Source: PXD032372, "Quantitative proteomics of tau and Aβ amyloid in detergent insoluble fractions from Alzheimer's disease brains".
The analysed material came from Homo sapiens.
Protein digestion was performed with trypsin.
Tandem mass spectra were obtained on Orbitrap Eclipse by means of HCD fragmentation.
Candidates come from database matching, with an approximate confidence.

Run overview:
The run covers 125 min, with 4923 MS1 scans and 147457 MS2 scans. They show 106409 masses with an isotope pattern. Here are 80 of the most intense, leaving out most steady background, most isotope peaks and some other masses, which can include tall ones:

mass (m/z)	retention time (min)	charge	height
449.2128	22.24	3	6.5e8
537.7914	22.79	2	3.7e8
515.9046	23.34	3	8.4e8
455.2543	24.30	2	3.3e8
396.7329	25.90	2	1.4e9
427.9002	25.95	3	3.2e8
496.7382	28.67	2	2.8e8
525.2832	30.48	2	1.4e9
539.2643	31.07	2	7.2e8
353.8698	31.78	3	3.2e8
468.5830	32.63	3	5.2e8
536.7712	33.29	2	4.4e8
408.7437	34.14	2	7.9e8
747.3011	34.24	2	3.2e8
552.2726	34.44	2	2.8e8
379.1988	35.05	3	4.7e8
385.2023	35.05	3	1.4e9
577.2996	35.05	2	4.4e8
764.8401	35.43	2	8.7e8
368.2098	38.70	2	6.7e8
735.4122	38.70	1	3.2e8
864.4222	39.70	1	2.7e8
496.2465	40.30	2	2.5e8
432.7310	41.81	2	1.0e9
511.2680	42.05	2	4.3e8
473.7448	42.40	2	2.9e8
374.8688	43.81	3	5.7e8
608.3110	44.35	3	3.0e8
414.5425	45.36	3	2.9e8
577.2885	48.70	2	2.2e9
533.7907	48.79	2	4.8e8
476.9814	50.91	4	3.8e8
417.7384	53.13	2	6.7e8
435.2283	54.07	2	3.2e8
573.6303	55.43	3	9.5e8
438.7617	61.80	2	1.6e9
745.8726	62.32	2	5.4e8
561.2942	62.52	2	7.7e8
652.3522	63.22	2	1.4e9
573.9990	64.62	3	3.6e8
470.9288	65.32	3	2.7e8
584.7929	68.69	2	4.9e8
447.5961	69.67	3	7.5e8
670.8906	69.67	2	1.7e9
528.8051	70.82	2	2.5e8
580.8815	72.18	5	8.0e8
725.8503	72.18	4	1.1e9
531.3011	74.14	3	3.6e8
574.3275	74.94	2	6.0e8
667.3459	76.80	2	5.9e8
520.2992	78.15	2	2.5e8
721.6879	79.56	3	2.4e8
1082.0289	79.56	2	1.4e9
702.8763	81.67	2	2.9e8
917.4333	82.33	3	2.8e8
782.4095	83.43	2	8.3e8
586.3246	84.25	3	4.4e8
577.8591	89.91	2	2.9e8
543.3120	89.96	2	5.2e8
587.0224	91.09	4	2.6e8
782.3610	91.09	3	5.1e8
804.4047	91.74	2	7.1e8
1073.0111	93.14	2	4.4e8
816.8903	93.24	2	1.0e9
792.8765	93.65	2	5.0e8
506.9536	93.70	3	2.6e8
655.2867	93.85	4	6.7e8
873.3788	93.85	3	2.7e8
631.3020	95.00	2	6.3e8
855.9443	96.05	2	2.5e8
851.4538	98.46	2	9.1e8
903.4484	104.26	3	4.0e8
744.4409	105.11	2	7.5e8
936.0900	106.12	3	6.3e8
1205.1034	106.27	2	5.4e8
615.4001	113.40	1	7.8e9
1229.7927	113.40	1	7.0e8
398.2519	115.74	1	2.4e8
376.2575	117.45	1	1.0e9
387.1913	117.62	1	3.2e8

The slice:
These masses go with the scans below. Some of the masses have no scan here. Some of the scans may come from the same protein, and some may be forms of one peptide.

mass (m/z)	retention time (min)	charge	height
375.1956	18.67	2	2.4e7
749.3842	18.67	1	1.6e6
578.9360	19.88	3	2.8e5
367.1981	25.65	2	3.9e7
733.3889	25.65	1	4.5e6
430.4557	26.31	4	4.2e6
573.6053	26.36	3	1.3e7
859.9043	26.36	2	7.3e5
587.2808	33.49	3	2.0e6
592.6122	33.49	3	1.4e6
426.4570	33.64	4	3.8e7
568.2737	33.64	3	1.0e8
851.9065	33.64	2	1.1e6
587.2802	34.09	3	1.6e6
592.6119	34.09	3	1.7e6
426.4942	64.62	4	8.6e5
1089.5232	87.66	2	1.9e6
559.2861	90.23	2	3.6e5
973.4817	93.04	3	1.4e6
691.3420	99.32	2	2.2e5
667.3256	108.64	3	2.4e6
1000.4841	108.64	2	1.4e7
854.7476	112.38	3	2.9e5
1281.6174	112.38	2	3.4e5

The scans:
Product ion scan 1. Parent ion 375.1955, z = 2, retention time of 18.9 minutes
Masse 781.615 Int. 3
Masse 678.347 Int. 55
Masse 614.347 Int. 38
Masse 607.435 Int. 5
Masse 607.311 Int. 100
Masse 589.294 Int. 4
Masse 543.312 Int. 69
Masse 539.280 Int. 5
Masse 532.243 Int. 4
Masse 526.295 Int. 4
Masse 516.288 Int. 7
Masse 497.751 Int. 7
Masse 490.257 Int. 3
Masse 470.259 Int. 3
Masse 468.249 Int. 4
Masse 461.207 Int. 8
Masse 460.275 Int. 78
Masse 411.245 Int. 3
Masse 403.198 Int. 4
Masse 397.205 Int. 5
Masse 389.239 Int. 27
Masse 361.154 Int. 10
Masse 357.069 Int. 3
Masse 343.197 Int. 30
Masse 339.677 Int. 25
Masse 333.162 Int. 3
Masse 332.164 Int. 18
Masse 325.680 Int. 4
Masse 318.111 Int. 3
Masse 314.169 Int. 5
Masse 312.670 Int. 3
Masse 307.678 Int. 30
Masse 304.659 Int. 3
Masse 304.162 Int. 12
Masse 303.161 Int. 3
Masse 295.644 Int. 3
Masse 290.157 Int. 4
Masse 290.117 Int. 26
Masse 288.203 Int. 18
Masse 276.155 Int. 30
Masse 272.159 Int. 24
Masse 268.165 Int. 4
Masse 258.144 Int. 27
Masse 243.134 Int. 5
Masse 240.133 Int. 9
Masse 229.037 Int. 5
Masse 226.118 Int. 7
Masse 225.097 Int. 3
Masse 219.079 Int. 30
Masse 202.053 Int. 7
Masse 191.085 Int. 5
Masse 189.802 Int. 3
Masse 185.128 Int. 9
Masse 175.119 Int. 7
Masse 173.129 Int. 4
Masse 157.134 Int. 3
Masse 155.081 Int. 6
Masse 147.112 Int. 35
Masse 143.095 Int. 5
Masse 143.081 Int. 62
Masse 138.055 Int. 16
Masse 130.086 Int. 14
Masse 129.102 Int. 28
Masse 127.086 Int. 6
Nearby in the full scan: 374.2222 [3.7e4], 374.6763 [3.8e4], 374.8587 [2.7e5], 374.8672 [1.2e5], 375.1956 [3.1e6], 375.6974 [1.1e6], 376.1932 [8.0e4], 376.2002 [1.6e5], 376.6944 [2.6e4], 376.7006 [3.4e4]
Proposed peptide: AAM[Oxidation]ALEK, probability 99%
Fragment matches: y1 = 147.112; y2 = 276.155; y3 = 389.239; y4 = 460.275; y5 = 607.311; y5²⁺ = 304.162; y6 = 678.347; y6²⁺ = 339.677; b2 = 143.081; b3 = 290.117; b4 = 361.154; y1-H2O = 129.102; y1-NH3 = 130.086; y2-H2O = 258.144; y5-CH4SO = 543.312; y5-H2O = 589.294; y5-CH4SO²⁺ = 272.159; y5-NH3²⁺ = 295.644; y6-CH4SO = 614.347; y6-CH4SO²⁺ = 307.678; b3-CH4SO = 226.118; b6-CH4SO = 539.280; precursor-CH4SO²⁺ = 343.197; int AL-CO = 157.134; int AL = 185.128; int AM[Oxidation]-CO = 191.085; int AM[Oxidation] = 219.079; int LE = 243.134; int ALE = 314.169; int M[Oxidation]AL = 332.164; int AM[Oxidation]AL = 403.198; int M[Oxidation]ALE = 461.207

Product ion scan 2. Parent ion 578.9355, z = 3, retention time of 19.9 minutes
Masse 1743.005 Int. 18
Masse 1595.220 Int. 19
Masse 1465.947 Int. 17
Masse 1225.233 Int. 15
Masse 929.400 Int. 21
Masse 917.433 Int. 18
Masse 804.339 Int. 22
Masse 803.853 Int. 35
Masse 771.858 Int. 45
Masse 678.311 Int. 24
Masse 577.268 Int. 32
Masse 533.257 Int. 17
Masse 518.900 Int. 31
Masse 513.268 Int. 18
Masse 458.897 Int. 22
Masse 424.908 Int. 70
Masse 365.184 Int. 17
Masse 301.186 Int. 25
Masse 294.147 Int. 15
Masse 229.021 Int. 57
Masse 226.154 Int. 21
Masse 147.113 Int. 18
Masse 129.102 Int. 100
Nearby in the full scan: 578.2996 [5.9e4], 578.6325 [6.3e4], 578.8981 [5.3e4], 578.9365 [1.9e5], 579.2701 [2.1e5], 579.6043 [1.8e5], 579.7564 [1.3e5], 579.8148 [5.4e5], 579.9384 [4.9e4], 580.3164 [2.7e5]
Proposed peptide: KPAEDEW[Oxidation]GKTPDAM[Oxidation]K, probability 70%
Fragment matches: y1 = 147.113; y2 = 294.147; y3 = 365.184; y5 = 577.268; y6 = 678.311; y9²⁺ = 533.257; y14²⁺ = 803.853; b2 = 226.154; b8 = 929.400; y1-H2O = 129.102; y3-CH4SO = 301.186; y5-CH4SO = 513.268; y14-CH4SO²⁺ = 771.858

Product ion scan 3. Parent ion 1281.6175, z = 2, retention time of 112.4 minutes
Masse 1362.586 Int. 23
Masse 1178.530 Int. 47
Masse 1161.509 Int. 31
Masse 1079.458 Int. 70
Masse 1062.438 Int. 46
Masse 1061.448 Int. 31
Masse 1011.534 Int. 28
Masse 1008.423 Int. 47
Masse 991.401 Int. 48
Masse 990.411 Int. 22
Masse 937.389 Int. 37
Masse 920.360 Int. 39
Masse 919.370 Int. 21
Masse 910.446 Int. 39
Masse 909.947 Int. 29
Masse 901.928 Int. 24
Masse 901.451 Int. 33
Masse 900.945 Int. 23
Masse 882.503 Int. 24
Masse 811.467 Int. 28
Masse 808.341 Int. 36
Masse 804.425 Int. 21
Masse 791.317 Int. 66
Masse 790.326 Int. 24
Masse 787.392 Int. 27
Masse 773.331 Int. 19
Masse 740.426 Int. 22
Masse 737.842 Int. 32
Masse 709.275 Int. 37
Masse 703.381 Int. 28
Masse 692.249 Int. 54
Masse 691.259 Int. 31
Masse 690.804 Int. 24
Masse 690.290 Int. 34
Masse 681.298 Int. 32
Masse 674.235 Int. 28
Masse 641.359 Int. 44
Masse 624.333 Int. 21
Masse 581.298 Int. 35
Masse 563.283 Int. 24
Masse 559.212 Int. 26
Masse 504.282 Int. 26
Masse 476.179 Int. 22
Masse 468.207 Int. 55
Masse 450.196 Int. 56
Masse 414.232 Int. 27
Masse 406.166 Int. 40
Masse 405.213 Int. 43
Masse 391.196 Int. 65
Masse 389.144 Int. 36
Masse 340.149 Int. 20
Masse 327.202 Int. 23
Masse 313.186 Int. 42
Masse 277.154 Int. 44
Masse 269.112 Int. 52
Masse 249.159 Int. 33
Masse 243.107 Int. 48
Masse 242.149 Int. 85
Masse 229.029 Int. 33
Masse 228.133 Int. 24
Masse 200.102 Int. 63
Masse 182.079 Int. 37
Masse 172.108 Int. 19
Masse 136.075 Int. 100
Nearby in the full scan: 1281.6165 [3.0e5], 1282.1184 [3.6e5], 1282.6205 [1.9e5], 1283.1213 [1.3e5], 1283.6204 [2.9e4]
Proposed peptide: QNYSTDVEAAVNSLVNLYLQASY, probability 99%
Fragment matches: y1 = 182.079; y2 = 269.112; y3 = 340.149; y4 = 468.207; b2 = 243.107; b3 = 406.166; b6 = 709.275; b7 = 808.341; b8 = 937.389; b9 = 1008.423; b10 = 1079.458; b11 = 1178.530; y4-H2O = 450.196; y5-H2O = 563.283; b3-NH3 = 389.144; b4-NH3 = 476.179; b6-H2O = 691.259; b6-NH3 = 692.249; b7-H2O = 790.326; b7-NH3 = 791.317; b8-H2O = 919.370; b8-NH3 = 920.360; b9-H2O = 990.411; b9-NH3 = 991.401; b10-H2O = 1061.448; b10-NH3 = 1062.438; b11-NH3 = 1161.509; b13-NH3 = 1362.586; int QA-CO = 172.108; int QA = 200.102; int NL = 228.133; int LQ = 242.149; int LY-CO = 249.159; int LY = 277.154; int LQA = 313.186; int LVN = 327.202; int NLY = 391.196; int YLQ = 405.213; int VNSL = 414.232; int NLYL = 504.282; imm. Y = 136.075

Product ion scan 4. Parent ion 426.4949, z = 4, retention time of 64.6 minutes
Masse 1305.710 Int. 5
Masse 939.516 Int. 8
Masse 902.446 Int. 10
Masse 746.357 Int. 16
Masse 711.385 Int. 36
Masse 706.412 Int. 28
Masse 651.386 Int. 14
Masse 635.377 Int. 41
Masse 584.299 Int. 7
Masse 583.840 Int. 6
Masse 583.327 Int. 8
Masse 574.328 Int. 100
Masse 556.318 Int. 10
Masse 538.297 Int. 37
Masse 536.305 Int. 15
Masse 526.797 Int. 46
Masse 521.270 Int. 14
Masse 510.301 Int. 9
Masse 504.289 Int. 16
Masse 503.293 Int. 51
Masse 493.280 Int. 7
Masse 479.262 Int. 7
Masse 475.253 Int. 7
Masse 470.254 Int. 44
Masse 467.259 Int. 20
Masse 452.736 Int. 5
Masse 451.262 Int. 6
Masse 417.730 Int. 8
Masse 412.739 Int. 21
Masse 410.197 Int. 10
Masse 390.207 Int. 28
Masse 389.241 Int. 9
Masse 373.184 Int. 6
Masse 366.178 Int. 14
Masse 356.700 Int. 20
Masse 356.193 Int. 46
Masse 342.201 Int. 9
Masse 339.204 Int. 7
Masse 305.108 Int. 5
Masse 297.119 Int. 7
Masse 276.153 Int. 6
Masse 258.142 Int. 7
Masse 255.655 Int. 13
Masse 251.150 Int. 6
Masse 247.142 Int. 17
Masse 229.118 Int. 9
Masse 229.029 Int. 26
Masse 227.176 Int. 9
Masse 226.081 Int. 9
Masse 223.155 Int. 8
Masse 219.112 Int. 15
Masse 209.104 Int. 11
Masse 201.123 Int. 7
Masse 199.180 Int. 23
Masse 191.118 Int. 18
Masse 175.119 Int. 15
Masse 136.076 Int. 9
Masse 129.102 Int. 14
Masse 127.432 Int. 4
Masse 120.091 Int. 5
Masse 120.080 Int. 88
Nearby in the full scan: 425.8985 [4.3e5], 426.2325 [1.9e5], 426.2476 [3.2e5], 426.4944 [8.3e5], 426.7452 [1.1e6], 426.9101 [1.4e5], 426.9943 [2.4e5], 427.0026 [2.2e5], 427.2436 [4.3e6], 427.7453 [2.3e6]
Proposed peptide: KLN[Ammonia-loss]QALLDLHALGSAR, probability 55%; alternatively KLNQ[Ammonia-loss]ALLDLHALGSAR, probability 15%
The peaks do not settle the modification site.
Fragment matches (top candidate): y1 = 175.119; y4 = 390.207; y5 = 503.293; y6 = 574.328; y7 = 711.385; y7²⁺ = 356.193; y8²⁺ = 412.739; y9 = 939.516; y9²⁺ = 470.254; y10²⁺ = 526.797; y11²⁺ = 583.327; b3 = 339.204; b4 = 467.259; b5 = 538.297; b6 = 651.386; y4-NH3 = 373.184; y6-H2O = 556.318; b5-NH3 = 521.270; a5 = 510.301; int LL-CO = 199.180; int LD-CO = 201.123; int HA = 209.104; int LH-CO = 223.155; int N[Ammonia-loss]Q = 226.081; int LL = 227.176; int LD = 229.118; int LH = 251.150; int LGS = 258.142; int N[Ammonia-loss]QA = 297.119; int LLD = 342.201; int DLH = 366.178; int LDLH = 479.262

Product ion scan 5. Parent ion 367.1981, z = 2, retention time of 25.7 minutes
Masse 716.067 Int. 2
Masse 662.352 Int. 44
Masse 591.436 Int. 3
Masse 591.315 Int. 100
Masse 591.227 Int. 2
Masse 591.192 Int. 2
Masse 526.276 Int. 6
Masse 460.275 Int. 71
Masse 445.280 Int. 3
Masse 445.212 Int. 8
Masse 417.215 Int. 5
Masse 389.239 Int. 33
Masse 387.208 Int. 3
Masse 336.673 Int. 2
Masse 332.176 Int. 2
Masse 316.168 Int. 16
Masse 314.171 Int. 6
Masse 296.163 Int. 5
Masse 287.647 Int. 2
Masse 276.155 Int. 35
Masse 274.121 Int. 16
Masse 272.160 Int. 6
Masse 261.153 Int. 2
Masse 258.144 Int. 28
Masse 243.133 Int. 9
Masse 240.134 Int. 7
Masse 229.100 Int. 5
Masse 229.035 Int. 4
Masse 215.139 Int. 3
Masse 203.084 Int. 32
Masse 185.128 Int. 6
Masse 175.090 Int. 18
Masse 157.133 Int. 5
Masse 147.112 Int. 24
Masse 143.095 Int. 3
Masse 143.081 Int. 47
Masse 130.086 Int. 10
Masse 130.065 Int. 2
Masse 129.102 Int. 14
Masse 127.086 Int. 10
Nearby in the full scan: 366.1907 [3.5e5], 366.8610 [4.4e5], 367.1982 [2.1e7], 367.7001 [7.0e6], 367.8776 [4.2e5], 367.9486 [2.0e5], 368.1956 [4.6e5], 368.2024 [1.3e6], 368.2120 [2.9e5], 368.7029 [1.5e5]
Relative to scan 1, the neutral mass is about 15.99 Da lighter. The peaks in common include that scan's b2, y1, y2, y3 and y4. Moved by the same mass, divided by the ion's charge: that scan's b3 to 274.121, y5 to 591.315, y5²⁺ to 296.163, y6 to 662.352.
Proposed peptide: AAMALEK, probability 99%
Fragment matches: y1 = 147.112; y2 = 276.155; y3 = 389.239; y4 = 460.275; y5 = 591.315; y5²⁺ = 296.163; y6 = 662.352; b2 = 143.081; b3 = 274.121; y1-H2O = 129.102; y1-NH3 = 130.086; y2-H2O = 258.144; y5-NH3²⁺ = 287.647; int AL-CO = 157.133; int AM-CO = 175.090; int AL = 185.128; int AM = 203.084; int LE-CO = 215.139; int LE = 243.133; int ALE = 314.171; int MAL = 316.168; int MALE = 445.212

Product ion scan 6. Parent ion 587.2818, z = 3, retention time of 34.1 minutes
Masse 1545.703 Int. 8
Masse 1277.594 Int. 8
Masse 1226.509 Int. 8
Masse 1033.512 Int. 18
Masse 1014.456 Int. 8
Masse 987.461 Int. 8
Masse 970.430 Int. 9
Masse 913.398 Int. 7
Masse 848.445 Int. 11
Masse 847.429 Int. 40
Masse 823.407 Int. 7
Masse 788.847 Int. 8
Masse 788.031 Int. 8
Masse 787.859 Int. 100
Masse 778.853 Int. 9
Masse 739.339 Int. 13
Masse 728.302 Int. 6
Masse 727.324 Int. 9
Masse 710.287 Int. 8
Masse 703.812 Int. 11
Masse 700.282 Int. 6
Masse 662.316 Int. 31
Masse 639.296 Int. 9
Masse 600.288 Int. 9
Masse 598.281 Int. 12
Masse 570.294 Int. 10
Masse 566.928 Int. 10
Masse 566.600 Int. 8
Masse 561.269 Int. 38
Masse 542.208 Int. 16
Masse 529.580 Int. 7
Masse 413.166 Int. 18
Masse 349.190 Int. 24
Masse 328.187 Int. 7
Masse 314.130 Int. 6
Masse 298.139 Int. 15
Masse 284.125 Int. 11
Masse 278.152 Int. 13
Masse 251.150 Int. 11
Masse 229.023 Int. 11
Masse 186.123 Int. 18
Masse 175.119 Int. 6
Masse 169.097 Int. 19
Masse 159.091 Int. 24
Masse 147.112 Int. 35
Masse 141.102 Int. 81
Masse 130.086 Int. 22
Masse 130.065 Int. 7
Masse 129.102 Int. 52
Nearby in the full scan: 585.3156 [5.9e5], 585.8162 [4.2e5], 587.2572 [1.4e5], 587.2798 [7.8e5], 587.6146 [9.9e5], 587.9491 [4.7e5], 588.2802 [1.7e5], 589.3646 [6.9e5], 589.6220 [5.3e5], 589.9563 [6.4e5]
Proposed peptide: [Carbamidomethyl]-KPAEDEWGKTPDAMK, probability 70%; alternatively K[Carbamidomethyl]PAEDEWGKTPDAMK, probability 15%
The peaks do not settle the modification site.
Fragment matches (top candidate): y1 = 147.112; y2 = 278.152; y3 = 349.190; y5 = 561.269; y6 = 662.316; y8 = 847.429; y9 = 1033.512; y11 = 1277.594; y11²⁺ = 639.296; y12²⁺ = 703.812; y13²⁺ = 739.339; y14²⁺ = 787.859; b1 = 186.123; b5 = 598.281; b6 = 727.324; b7 = 913.398; b8 = 970.430; b10²⁺ = 600.288; y1-H2O = 129.102; y1-NH3 = 130.086; y14-H2O²⁺ = 778.853; b3-NH3²⁺ = 169.097; int PDA = 284.125; int PAE = 298.139; int PAED = 413.166; int PAEDE = 542.208; imm. W = 159.091

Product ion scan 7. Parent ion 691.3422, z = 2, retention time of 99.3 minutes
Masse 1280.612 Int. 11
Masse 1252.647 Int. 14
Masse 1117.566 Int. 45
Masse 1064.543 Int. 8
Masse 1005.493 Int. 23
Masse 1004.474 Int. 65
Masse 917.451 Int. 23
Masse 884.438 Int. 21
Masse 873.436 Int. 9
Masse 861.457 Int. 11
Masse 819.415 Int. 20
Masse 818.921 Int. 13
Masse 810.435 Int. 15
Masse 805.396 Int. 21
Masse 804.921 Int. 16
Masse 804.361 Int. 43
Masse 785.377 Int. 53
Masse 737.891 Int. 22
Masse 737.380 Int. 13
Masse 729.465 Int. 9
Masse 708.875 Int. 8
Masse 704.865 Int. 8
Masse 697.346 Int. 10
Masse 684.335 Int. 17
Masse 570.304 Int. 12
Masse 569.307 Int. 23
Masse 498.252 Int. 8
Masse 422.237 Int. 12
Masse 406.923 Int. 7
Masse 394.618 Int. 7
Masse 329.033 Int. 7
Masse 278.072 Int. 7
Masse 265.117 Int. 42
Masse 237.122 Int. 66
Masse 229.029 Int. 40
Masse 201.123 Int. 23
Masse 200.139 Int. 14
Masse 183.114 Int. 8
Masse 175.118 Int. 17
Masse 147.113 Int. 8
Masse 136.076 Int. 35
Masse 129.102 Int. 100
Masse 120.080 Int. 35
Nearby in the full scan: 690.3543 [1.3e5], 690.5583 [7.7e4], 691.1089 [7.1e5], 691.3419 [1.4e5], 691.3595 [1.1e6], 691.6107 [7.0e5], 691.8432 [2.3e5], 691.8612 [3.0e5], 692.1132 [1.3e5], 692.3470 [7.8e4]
Proposed peptide: TYLSLGFYFDR, probability 99%
Fragment matches: y1 = 175.118; y6 = 804.361; y7 = 917.451; y8 = 1004.474; y9 = 1117.566; y10 = 1280.612; b2 = 265.117; a2 = 237.122; imm. F = 120.080; imm. Y = 136.076

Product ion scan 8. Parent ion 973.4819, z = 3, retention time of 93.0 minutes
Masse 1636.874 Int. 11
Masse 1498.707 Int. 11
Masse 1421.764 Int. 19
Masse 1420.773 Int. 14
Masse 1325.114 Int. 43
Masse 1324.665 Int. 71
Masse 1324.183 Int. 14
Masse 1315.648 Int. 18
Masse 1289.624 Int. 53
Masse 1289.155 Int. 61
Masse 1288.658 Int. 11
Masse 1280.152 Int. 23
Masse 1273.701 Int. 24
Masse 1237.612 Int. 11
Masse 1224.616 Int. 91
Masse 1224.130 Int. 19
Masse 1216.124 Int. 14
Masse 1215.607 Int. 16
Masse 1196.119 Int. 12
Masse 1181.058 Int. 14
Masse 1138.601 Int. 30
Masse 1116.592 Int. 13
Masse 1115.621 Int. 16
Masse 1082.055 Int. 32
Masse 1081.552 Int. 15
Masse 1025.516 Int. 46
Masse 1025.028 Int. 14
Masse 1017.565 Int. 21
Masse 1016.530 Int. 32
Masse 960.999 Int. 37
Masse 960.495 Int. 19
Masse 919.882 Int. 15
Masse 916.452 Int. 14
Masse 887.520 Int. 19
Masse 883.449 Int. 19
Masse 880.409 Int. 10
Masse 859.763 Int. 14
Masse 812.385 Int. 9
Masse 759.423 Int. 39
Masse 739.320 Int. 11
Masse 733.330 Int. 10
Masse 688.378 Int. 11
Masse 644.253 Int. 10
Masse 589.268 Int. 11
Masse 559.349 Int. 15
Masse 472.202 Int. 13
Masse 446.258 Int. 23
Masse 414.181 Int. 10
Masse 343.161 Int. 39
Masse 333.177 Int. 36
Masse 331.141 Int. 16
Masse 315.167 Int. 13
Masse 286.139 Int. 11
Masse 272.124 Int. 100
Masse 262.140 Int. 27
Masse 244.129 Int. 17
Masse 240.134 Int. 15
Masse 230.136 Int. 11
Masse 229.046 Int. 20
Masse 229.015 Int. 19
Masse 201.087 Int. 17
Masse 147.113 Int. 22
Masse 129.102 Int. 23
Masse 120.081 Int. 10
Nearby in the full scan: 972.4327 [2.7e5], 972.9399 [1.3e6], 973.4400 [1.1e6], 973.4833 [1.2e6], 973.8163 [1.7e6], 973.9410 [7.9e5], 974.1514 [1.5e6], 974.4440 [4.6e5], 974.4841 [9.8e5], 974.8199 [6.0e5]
Proposed peptide: GDVAEGDLIEHFSQFGTVEKAEIIADK, probability 99%
Fragment matches: y1 = 147.113; y2 = 262.140; y3 = 333.177; y4 = 446.258; y5 = 559.349; y6 = 688.378; y7 = 759.423; y8 = 887.520; y10 = 1115.621; y12 = 1273.701; y13 = 1420.773; y17²⁺ = 960.495; y18²⁺ = 1025.028; y19²⁺ = 1081.552; y22²⁺ = 1224.130; y23²⁺ = 1288.658; y24²⁺ = 1324.183; b3 = 272.124; b4 = 343.161; b5 = 472.202; b7 = 644.253; b14 = 1498.707; y1-H2O = 129.102; y3-H2O = 315.167; y16-NH3²⁺ = 883.449; y22-NH3²⁺ = 1215.607; y23-NH3²⁺ = 1280.152; y24-NH3²⁺ = 1315.648; b8-H2O = 739.320; a3 = 244.129; int AE = 201.087; int DVA = 286.139; int EHF = 414.181; imm. F = 120.081; y17²⁺+i = 960.999; y19²⁺+i = 1082.055; y13+i = 1421.764

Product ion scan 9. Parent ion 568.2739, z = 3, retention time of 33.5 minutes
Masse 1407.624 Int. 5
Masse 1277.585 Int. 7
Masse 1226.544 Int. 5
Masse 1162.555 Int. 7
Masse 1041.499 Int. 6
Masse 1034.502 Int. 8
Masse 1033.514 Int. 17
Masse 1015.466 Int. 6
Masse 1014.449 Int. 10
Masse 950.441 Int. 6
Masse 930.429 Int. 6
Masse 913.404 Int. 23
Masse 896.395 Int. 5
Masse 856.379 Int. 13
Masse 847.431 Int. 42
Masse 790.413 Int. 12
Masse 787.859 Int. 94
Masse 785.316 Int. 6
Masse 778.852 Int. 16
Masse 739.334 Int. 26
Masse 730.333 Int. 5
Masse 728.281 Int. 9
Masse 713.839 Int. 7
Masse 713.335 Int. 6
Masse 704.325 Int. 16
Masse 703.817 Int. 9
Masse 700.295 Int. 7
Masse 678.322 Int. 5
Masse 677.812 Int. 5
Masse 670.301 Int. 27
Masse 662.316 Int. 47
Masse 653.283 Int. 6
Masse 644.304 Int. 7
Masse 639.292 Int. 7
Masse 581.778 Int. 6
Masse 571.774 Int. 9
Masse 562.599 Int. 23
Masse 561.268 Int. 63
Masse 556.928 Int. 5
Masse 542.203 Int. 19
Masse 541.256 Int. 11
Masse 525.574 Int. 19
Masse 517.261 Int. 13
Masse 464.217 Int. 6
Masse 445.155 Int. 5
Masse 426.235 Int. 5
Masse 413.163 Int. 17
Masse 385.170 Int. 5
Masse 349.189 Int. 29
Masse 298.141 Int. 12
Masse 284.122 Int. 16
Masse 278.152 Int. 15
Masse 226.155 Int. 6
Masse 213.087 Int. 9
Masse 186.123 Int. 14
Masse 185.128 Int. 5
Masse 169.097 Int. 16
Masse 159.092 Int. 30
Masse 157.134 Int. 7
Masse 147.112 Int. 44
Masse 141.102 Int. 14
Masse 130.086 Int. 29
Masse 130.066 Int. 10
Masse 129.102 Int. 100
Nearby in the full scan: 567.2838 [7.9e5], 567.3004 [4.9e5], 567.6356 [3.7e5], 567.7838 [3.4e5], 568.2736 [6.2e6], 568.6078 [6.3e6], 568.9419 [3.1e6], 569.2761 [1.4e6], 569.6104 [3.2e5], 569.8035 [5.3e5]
Proposed peptide: KPAEDEWGKTPDAMK, probability 99%
Fragment matches: y1 = 147.112; y2 = 278.152; y3 = 349.189; y4 = 464.217; y5 = 561.268; y6 = 662.316; y7 = 790.413; y8 = 847.431; y9 = 1033.514; y9²⁺ = 517.261; y10 = 1162.555; y10²⁺ = 581.778; y11 = 1277.585; y11²⁺ = 639.292; y12²⁺ = 703.817; y13²⁺ = 739.334; y14²⁺ = 787.859; y14³⁺ = 525.574; b2 = 226.155; b4 = 426.235; b5 = 541.256; b6 = 670.301; b7 = 856.379; b8 = 913.404; b9 = 1041.499; b10²⁺ = 571.774; b12²⁺ = 677.812; b13²⁺ = 713.335; b14²⁺ = 778.852; y1-H2O = 129.102; y1-NH3 = 130.086; y6-H2O = 644.304; y13-H2O²⁺ = 730.333; b6-NH3 = 653.283; b13-H2O²⁺ = 704.325; precursor-NH3³⁺ = 562.599; int PA-CO = 141.102; int PA = 169.097; int GK = 186.123; int PD = 213.087; int PDA = 284.122; int PAE = 298.141; int TPDA = 385.170; int PAED = 413.163; int AEDE = 445.155; imm. W = 159.092; b13²⁺+i = 713.839

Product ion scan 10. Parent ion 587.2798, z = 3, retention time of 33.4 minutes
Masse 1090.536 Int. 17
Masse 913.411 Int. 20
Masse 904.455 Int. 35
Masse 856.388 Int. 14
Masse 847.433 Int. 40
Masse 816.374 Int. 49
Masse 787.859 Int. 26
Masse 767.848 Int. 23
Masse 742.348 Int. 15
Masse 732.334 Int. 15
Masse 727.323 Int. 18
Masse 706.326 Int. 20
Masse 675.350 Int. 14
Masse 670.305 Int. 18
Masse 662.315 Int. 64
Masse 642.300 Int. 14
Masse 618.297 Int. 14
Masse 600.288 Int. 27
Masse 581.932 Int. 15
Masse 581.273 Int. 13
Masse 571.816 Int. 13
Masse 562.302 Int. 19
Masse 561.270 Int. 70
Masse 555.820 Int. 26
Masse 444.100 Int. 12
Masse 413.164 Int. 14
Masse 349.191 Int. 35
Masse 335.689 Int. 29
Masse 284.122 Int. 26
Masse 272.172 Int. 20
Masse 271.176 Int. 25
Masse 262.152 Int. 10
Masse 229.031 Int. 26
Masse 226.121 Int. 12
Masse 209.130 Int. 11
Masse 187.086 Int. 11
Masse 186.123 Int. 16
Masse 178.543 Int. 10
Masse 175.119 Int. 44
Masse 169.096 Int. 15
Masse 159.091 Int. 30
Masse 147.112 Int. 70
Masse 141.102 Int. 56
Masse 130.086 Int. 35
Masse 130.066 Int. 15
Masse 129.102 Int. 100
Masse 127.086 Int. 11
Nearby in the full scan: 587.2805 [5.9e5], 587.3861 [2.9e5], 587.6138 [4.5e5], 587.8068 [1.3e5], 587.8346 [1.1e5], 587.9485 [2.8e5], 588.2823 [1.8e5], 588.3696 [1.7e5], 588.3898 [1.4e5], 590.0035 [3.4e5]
Relative to scan 9, the neutral mass is about 57.02 Da heavier. Shared peaks include that scan's b6, b7, b8, y1, y3, y5 and y6. Shifted by that mass, divided by the ion's charge: that scan's b10²⁺ to 600.288, b12²⁺ to 706.326, y7 to 847.433, y8 to 904.455, y9 to 1090.536.
Proposed peptide: KPAEDEWGK[Carbamidomethyl]TPDAMK, probability 90%
Fragment matches: y1 = 147.112; y3 = 349.191; y5 = 561.270; y6 = 662.315; y7 = 847.433; y8 = 904.455; y9 = 1090.536; y12²⁺ = 732.334; y13²⁺ = 767.848; y14²⁺ = 816.374; b6 = 670.305; b7 = 856.388; b8 = 913.411; b10²⁺ = 600.288; b12²⁺ = 706.326; y1-H2O = 129.102; y1-NH3 = 130.086; b2-NH3 = 209.130; precursor-H2O³⁺ = 581.273; int PA-CO = 141.102; int PA = 169.096; int PDA = 284.122; int PAED = 413.164; imm. W = 159.091

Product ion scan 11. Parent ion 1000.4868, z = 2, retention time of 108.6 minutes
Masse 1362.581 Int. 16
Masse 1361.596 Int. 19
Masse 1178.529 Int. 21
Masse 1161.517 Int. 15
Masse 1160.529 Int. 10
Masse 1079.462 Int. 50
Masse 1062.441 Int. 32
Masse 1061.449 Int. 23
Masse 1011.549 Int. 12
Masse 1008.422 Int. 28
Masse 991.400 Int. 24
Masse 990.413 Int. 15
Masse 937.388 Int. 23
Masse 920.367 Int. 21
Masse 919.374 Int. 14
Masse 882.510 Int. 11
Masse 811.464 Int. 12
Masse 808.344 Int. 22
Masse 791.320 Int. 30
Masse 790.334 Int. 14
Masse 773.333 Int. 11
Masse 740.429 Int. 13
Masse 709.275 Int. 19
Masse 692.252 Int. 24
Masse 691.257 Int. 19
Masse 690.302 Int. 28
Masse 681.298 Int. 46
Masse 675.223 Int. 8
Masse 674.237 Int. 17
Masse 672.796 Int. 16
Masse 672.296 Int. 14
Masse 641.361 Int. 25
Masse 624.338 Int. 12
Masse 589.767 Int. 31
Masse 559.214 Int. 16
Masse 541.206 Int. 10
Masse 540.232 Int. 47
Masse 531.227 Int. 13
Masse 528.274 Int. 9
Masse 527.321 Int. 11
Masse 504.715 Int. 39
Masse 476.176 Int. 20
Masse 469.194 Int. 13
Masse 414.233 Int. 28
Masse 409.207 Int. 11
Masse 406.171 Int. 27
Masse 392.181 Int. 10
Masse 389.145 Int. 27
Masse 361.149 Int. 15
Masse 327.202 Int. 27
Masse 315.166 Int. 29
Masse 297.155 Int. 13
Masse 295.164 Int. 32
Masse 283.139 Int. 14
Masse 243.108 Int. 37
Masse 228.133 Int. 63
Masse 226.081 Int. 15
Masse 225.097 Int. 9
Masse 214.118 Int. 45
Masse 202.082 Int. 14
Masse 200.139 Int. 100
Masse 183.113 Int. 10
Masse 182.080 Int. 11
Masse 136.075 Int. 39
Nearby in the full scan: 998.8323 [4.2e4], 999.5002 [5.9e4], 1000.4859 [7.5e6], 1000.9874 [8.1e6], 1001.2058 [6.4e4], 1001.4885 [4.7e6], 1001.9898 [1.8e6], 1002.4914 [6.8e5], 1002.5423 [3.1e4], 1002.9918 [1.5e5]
Compared with scan 3, the neutral mass is about 562.26 Da lighter. Shared peaks include that scan's b3, b6, b7, b8, b9, b10, b11 and y1.
Proposed peptide: QNYSTDVEAAVNSLVNLY, probability 99%
Fragment matches: y1 = 182.080; y2 = 295.164; y3 = 409.207; b2 = 243.108; b3 = 406.171; b6 = 709.275; b7 = 808.344; b8 = 937.388; b9 = 1008.422; b10 = 1079.462; b11 = 1178.529; y3-NH3 = 392.181; b2-H2O = 225.097; b2-NH3 = 226.081; b3-NH3 = 389.145; b4-NH3 = 476.176; b6-NH3 = 692.252; b7-H2O = 790.334; b7-NH3 = 791.320; b8-H2O = 919.374; b8-NH3 = 920.367; b9-H2O = 990.413; b9-NH3 = 991.400; b10-H2O = 1061.449; b10-NH3 = 1062.441; b11-H2O = 1160.529; b13-H2O = 1361.596; b13-NH3 = 1362.581; int NL-CO = 200.139; int NS = 202.082; int VN = 214.118; int NL = 228.133; int NSL-H2O = 297.155; int NSL = 315.166; int LVN = 327.202; int VNSL = 414.233; imm. Y = 136.075

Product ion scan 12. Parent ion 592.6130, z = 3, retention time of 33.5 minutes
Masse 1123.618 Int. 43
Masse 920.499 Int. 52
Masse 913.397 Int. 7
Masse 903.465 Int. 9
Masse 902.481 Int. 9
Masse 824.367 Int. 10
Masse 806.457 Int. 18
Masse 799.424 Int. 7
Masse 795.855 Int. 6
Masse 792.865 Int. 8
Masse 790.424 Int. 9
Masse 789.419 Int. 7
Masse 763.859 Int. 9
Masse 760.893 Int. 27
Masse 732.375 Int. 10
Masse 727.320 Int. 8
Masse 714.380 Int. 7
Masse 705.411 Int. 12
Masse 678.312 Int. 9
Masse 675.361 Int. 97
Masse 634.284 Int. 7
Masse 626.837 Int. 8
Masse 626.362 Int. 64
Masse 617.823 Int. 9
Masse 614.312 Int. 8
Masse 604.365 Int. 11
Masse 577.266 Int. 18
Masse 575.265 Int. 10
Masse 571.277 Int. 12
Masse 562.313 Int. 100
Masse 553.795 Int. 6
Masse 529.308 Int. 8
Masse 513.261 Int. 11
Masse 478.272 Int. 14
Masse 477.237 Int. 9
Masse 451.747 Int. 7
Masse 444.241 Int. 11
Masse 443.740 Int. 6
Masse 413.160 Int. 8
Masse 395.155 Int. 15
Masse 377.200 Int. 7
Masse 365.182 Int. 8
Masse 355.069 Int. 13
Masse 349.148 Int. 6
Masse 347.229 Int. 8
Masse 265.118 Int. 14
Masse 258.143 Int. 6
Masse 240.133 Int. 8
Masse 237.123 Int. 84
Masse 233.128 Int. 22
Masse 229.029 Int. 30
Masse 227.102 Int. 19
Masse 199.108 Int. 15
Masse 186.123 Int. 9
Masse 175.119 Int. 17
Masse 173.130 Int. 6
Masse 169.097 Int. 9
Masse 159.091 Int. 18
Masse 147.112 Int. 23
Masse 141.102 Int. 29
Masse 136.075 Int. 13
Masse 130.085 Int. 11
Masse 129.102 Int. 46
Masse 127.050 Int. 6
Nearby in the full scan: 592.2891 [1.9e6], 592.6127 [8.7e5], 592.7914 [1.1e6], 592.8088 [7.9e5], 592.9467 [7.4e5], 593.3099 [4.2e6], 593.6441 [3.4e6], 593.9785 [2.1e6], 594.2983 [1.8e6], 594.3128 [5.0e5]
Proposed peptide: K[Carbamidomethyl]PAEDEWGKTPDAM[Oxidation]K, probability 25%; alternatively [Carbamidomethyl]-KPAEDEWGKTPDAM[Oxidation]K, probability 10%
The peaks do not settle the modification site.
Fragment matches (top candidate): y1 = 147.112; y3 = 365.182; y5 = 577.266; y6 = 678.312; y14²⁺ = 795.855; b6 = 727.320; b7 = 913.397; y1-H2O = 129.102; y1-NH3 = 130.085; y5-CH4SO = 513.261; y6-CH4SO = 614.312; y8-CH4SO = 799.424; y14-CH4SO²⁺ = 763.859; b3-NH3²⁺ = 169.097; b4-H2O²⁺ = 233.128; precursor-CH4SO³⁺ = 571.277; imm. W = 159.091

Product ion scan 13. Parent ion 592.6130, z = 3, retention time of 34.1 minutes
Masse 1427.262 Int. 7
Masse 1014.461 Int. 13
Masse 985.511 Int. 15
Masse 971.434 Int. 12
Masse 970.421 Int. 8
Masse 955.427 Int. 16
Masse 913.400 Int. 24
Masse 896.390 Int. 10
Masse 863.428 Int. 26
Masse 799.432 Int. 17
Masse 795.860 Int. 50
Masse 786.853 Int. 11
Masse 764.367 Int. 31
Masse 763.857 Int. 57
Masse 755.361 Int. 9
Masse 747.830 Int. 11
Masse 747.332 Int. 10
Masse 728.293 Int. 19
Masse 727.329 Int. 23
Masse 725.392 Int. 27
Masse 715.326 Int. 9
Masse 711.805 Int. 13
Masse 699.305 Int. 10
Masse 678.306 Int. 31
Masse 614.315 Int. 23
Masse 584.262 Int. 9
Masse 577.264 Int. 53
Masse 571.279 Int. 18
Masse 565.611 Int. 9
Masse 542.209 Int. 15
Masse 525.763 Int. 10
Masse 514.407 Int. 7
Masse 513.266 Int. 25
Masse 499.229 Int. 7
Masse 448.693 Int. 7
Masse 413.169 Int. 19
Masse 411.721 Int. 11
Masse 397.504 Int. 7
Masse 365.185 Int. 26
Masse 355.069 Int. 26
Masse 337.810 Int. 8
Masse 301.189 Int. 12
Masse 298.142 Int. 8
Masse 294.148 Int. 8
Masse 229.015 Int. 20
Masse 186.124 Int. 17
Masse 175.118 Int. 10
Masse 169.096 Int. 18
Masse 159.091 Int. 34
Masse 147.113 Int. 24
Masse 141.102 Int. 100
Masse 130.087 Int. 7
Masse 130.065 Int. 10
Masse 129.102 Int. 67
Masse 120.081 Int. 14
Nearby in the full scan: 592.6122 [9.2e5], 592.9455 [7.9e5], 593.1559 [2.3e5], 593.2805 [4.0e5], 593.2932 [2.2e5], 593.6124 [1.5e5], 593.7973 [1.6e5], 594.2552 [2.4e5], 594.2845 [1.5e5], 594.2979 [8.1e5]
Against scan 10, this peptide measures about 16.00 Da heavier. Shared peaks include scan 10's y1. Moved by the same mass: scan 10's y3 to 365.185, y5 to 577.264, y6 to 678.306, y7 to 863.428 (y8 here).
Proposed peptide: [Carbamidomethyl]-KPAEDEWGKTPDAM[Oxidation]K, probability 55%; alternatively K[Carbamidomethyl]PAEDEWGKTPDAM[Oxidation]K, probability 35%
The peaks do not settle the modification site.
Fragment matches (top candidate): y1 = 147.113; y2 = 294.148; y3 = 365.185; y5 = 577.264; y6 = 678.306; y8 = 863.428; y12²⁺ = 711.805; y13²⁺ = 747.332; y14²⁺ = 795.860; b1 = 186.124; b6 = 727.329; b7 = 913.400; b8 = 970.421; y1-H2O = 129.102; y1-NH3 = 130.087; y3-CH4SO = 301.189; y5-CH4SO = 513.266; y6-CH4SO = 614.315; y8-CH4SO = 799.432; y9-CH4SO = 985.511; y14-CH4SO²⁺ = 763.857; y14-H2O²⁺ = 786.853; b3-NH3²⁺ = 169.096; b7-NH3 = 896.390; b7-NH3²⁺ = 448.693; precursor-CH4SO³⁺ = 571.279; int PAE = 298.142; int PAED = 413.169; int PAEDE = 542.209; imm. W = 159.091; y13²⁺+i = 747.830

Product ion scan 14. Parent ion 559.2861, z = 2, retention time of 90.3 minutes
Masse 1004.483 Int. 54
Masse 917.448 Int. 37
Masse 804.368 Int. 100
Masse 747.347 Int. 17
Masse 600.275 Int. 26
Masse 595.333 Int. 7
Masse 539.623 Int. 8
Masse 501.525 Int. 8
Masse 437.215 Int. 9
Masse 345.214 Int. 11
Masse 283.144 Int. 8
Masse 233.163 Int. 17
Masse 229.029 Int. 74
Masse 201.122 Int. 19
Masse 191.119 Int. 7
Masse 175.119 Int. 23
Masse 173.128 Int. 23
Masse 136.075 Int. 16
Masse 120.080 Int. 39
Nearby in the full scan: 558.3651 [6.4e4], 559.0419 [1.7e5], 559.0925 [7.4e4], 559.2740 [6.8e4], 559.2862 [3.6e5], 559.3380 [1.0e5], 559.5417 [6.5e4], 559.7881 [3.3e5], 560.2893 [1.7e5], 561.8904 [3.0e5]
Against scan 7, this peptide measures about 264.11 Da lighter. Recurring here: scan 7's y1, y6, y7 and y8.
Proposed peptide: LSLGFYFDR, probability 99%
Fragment matches: y1 = 175.119; y3 = 437.215; y4 = 600.275; y5 = 747.347; y6 = 804.368; y7 = 917.448; y8 = 1004.483; b2 = 201.122; a2 = 173.128; imm. F = 120.080; imm. Y = 136.075

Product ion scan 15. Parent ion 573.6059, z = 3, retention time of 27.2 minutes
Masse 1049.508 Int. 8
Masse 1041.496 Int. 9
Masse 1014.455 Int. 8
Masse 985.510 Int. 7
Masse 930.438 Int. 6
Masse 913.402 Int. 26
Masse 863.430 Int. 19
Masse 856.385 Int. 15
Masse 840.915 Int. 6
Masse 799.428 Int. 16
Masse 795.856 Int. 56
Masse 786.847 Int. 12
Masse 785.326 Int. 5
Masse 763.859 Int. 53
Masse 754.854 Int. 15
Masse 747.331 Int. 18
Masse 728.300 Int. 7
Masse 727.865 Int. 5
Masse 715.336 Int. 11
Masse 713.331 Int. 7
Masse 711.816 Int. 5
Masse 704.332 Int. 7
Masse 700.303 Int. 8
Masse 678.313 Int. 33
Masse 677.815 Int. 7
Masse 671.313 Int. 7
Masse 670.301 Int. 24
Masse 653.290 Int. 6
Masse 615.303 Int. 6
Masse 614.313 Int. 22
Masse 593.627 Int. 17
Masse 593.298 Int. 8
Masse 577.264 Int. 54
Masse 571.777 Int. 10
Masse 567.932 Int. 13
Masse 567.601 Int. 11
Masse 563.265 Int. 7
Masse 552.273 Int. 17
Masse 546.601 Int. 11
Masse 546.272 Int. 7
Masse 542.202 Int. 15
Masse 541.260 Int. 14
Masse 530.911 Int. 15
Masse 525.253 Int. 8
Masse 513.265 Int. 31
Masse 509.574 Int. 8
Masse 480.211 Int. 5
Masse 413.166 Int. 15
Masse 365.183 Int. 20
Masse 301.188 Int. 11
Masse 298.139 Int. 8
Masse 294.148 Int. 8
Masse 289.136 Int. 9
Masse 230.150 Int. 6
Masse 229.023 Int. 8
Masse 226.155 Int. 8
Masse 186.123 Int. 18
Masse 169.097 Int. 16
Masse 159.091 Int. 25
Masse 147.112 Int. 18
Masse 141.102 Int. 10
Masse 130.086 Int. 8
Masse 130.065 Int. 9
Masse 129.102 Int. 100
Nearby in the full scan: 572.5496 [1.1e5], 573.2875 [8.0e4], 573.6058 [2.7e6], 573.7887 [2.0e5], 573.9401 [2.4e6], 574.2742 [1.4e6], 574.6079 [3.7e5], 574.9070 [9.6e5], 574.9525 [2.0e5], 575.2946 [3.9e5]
Relative to scan 9, the neutral mass is about 16.00 Da heavier. The peaks in common include that scan's b6, b7, b8, b9, b10²⁺, b12²⁺, b13²⁺ and y1. Shifted by that mass, divided by the ion's charge: that scan's b14²⁺ to 786.847, y2 to 294.148, y3 to 365.183, y4 to 480.211, y5 to 577.264.
Proposed peptide: KPAEDEWGKTPDAM[Oxidation]K, probability 99%
Fragment matches: y1 = 147.112; y2 = 294.148; y3 = 365.183; y4 = 480.211; y5 = 577.264; y5²⁺ = 289.136; y6 = 678.313; y8 = 863.430; y9 = 1049.508; y9²⁺ = 525.253; y12²⁺ = 711.816; y13²⁺ = 747.331; y14²⁺ = 795.856; y14³⁺ = 530.911; b2 = 226.155; b5 = 541.260; b6 = 670.301; b7 = 856.385; b8 = 913.402; b9 = 1041.496; b10²⁺ = 571.777; b12²⁺ = 677.815; b13²⁺ = 713.331; b14²⁺ = 786.847; y1-H2O = 129.102; y1-NH3 = 130.086; y2-CH4SO = 230.150; y3-CH4SO = 301.188; y6-CH4SO = 614.313; y8-CH4SO = 799.428; y9-CH4SO = 985.510; y13-CH4SO²⁺ = 715.336; y14-CH4SO²⁺ = 763.859; b10-NH3²⁺ = 563.265; b13-H2O²⁺ = 704.332; a5 = 513.265; precursor-CH4SO³⁺ = 552.273; precursor-H2O³⁺ = 567.601; precursor-NH3³⁺ = 567.932; int PA-CO = 141.102; int PA = 169.097; int GK = 186.123; int PAE = 298.139; int PAED = 413.166; imm. W = 159.091

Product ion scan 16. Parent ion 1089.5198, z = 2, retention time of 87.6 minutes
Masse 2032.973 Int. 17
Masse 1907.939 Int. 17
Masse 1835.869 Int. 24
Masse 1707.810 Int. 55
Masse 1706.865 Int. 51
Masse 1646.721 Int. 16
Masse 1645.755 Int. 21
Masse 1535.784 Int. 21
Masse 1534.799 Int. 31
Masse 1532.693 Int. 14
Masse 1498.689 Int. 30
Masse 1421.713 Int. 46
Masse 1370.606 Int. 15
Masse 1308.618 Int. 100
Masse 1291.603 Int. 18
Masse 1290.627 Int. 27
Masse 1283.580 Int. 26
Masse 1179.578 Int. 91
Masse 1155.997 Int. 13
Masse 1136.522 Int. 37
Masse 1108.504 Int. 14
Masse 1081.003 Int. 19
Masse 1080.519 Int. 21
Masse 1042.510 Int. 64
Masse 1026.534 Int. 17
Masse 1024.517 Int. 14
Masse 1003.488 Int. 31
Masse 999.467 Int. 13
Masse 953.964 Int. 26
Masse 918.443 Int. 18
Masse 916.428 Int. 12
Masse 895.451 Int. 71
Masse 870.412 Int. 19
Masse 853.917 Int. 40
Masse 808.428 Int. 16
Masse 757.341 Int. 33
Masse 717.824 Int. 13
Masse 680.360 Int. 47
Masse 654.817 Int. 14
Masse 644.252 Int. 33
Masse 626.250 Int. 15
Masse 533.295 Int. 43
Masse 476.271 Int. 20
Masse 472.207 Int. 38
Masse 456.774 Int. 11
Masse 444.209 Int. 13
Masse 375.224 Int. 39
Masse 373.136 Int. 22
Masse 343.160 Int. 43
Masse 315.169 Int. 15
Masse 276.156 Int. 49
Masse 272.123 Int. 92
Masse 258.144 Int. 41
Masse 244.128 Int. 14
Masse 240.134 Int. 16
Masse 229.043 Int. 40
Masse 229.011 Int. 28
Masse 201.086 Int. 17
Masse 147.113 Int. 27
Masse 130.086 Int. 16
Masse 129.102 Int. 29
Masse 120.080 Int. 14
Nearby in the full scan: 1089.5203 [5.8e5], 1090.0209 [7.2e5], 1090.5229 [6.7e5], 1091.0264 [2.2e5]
Relative to scan 8, the neutral mass is about 740.40 Da lighter. Shared peaks include that scan's b3, b4, b5, b7, b14 and y1. Moved by the same mass, divided by the ion's charge: scan 8's y10 to 375.224 (y3 here), y12 to 533.295 (y5 here), y13 to 680.360 (y6 here), y18²⁺ to 654.817 (y11²⁺ here), y22²⁺ to 853.917 (y15²⁺ here).
Proposed peptide: GDVAEGDLIEHFSQFGTVEK, probability 99%
Fragment matches: y1 = 147.113; y2 = 276.156; y3 = 375.224; y4 = 476.271; y5 = 533.295; y6 = 680.360; y7 = 808.428; y8 = 895.451; y9 = 1042.510; y10 = 1179.578; y11 = 1308.618; y11²⁺ = 654.817; y12 = 1421.713; y13 = 1534.799; y15 = 1706.865; y15²⁺ = 853.917; y16 = 1835.869; y16²⁺ = 918.443; y17²⁺ = 953.964; y18²⁺ = 1003.488; b3 = 272.123; b4 = 343.160; b5 = 472.207; b7 = 644.252; b8 = 757.341; b9 = 870.412; b10 = 999.467; b11 = 1136.522; b12 = 1283.580; b13 = 1370.606; b14 = 1498.689; b15 = 1645.755; y1-H2O = 129.102; y1-NH3 = 130.086; y2-H2O = 258.144; y9-H2O = 1024.517; y11-H2O = 1290.627; y11-NH3 = 1291.603; b7-H2O = 626.250; a3 = 244.128; a5 = 444.209; precursor-H2O²⁺ = 1080.519; precursor-NH3²⁺ = 1081.003; int AE = 201.086; int AEGD = 373.136; imm. F = 120.080

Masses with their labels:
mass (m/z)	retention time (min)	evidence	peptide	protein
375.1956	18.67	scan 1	AAM[Oxidation]ALEK	FTL
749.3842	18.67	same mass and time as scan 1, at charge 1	AAM[Oxidation]ALEK	FTL
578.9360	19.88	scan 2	KPAEDEW[Oxidation]GKTPDAM[Oxidation]K (uncertain)	FTL, if the peptide is right
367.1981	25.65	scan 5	AAMALEK	FTL
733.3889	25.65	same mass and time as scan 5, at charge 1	AAMALEK	FTL
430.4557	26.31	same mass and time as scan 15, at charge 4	KPAEDEWGKTPDAM[Oxidation]K	FTL
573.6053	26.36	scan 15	KPAEDEWGKTPDAM[Oxidation]K	FTL
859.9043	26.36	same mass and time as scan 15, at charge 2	KPAEDEWGKTPDAM[Oxidation]K	FTL
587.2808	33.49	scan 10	KPAEDEWGK[Carbamidomethyl]TPDAMK	FTL
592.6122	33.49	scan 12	K[Carbamidomethyl]PAEDEWGKTPDAM[Oxidation]K (only a guess)	FTL, if the peptide is right
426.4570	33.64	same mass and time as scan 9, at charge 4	KPAEDEWGKTPDAMK	FTL
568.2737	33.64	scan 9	KPAEDEWGKTPDAMK	FTL
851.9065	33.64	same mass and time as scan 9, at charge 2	KPAEDEWGKTPDAMK	FTL
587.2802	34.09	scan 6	[Carbamidomethyl]-KPAEDEWGKTPDAMK (site uncertain)	FTL
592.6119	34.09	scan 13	[Carbamidomethyl]-KPAEDEWGKTPDAM[Oxidation]K (site uncertain)	FTL
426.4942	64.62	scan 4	KLN[Ammonia-loss]QALLDLHALGSAR (uncertain)	FTL, if the peptide is right
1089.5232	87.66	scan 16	GDVAEGDLIEHFSQFGTVEK	HNRNPA0
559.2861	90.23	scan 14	LSLGFYFDR	FTL
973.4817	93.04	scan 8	GDVAEGDLIEHFSQFGTVEKAEIIADK	HNRNPA0
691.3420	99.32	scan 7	TYLSLGFYFDR	FTL
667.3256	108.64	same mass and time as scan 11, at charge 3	QNYSTDVEAAVNSLVNLY	FTL
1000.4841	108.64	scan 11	QNYSTDVEAAVNSLVNLY	FTL
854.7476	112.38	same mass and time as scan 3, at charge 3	QNYSTDVEAAVNSLVNLYLQASY	FTL
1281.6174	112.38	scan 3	QNYSTDVEAAVNSLVNLYLQASY	FTL

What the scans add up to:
- Scans 1, 3, 5, 6, 7, 9, 10, 11, 13, 14 and 15: 6 peptides of Ferritin light chain (FTL, P02792). These scans cover residues 7-40 and 84-105 of its 175 residues. Scans 2, 4 and 12 may belong here too.
- Scans 8 and 16: 2 peptides of Heterogeneous nuclear ribonucleoprotein A0 (HNRNPA0, Q13151). These scans cover residues 107-133 of its 305 residues.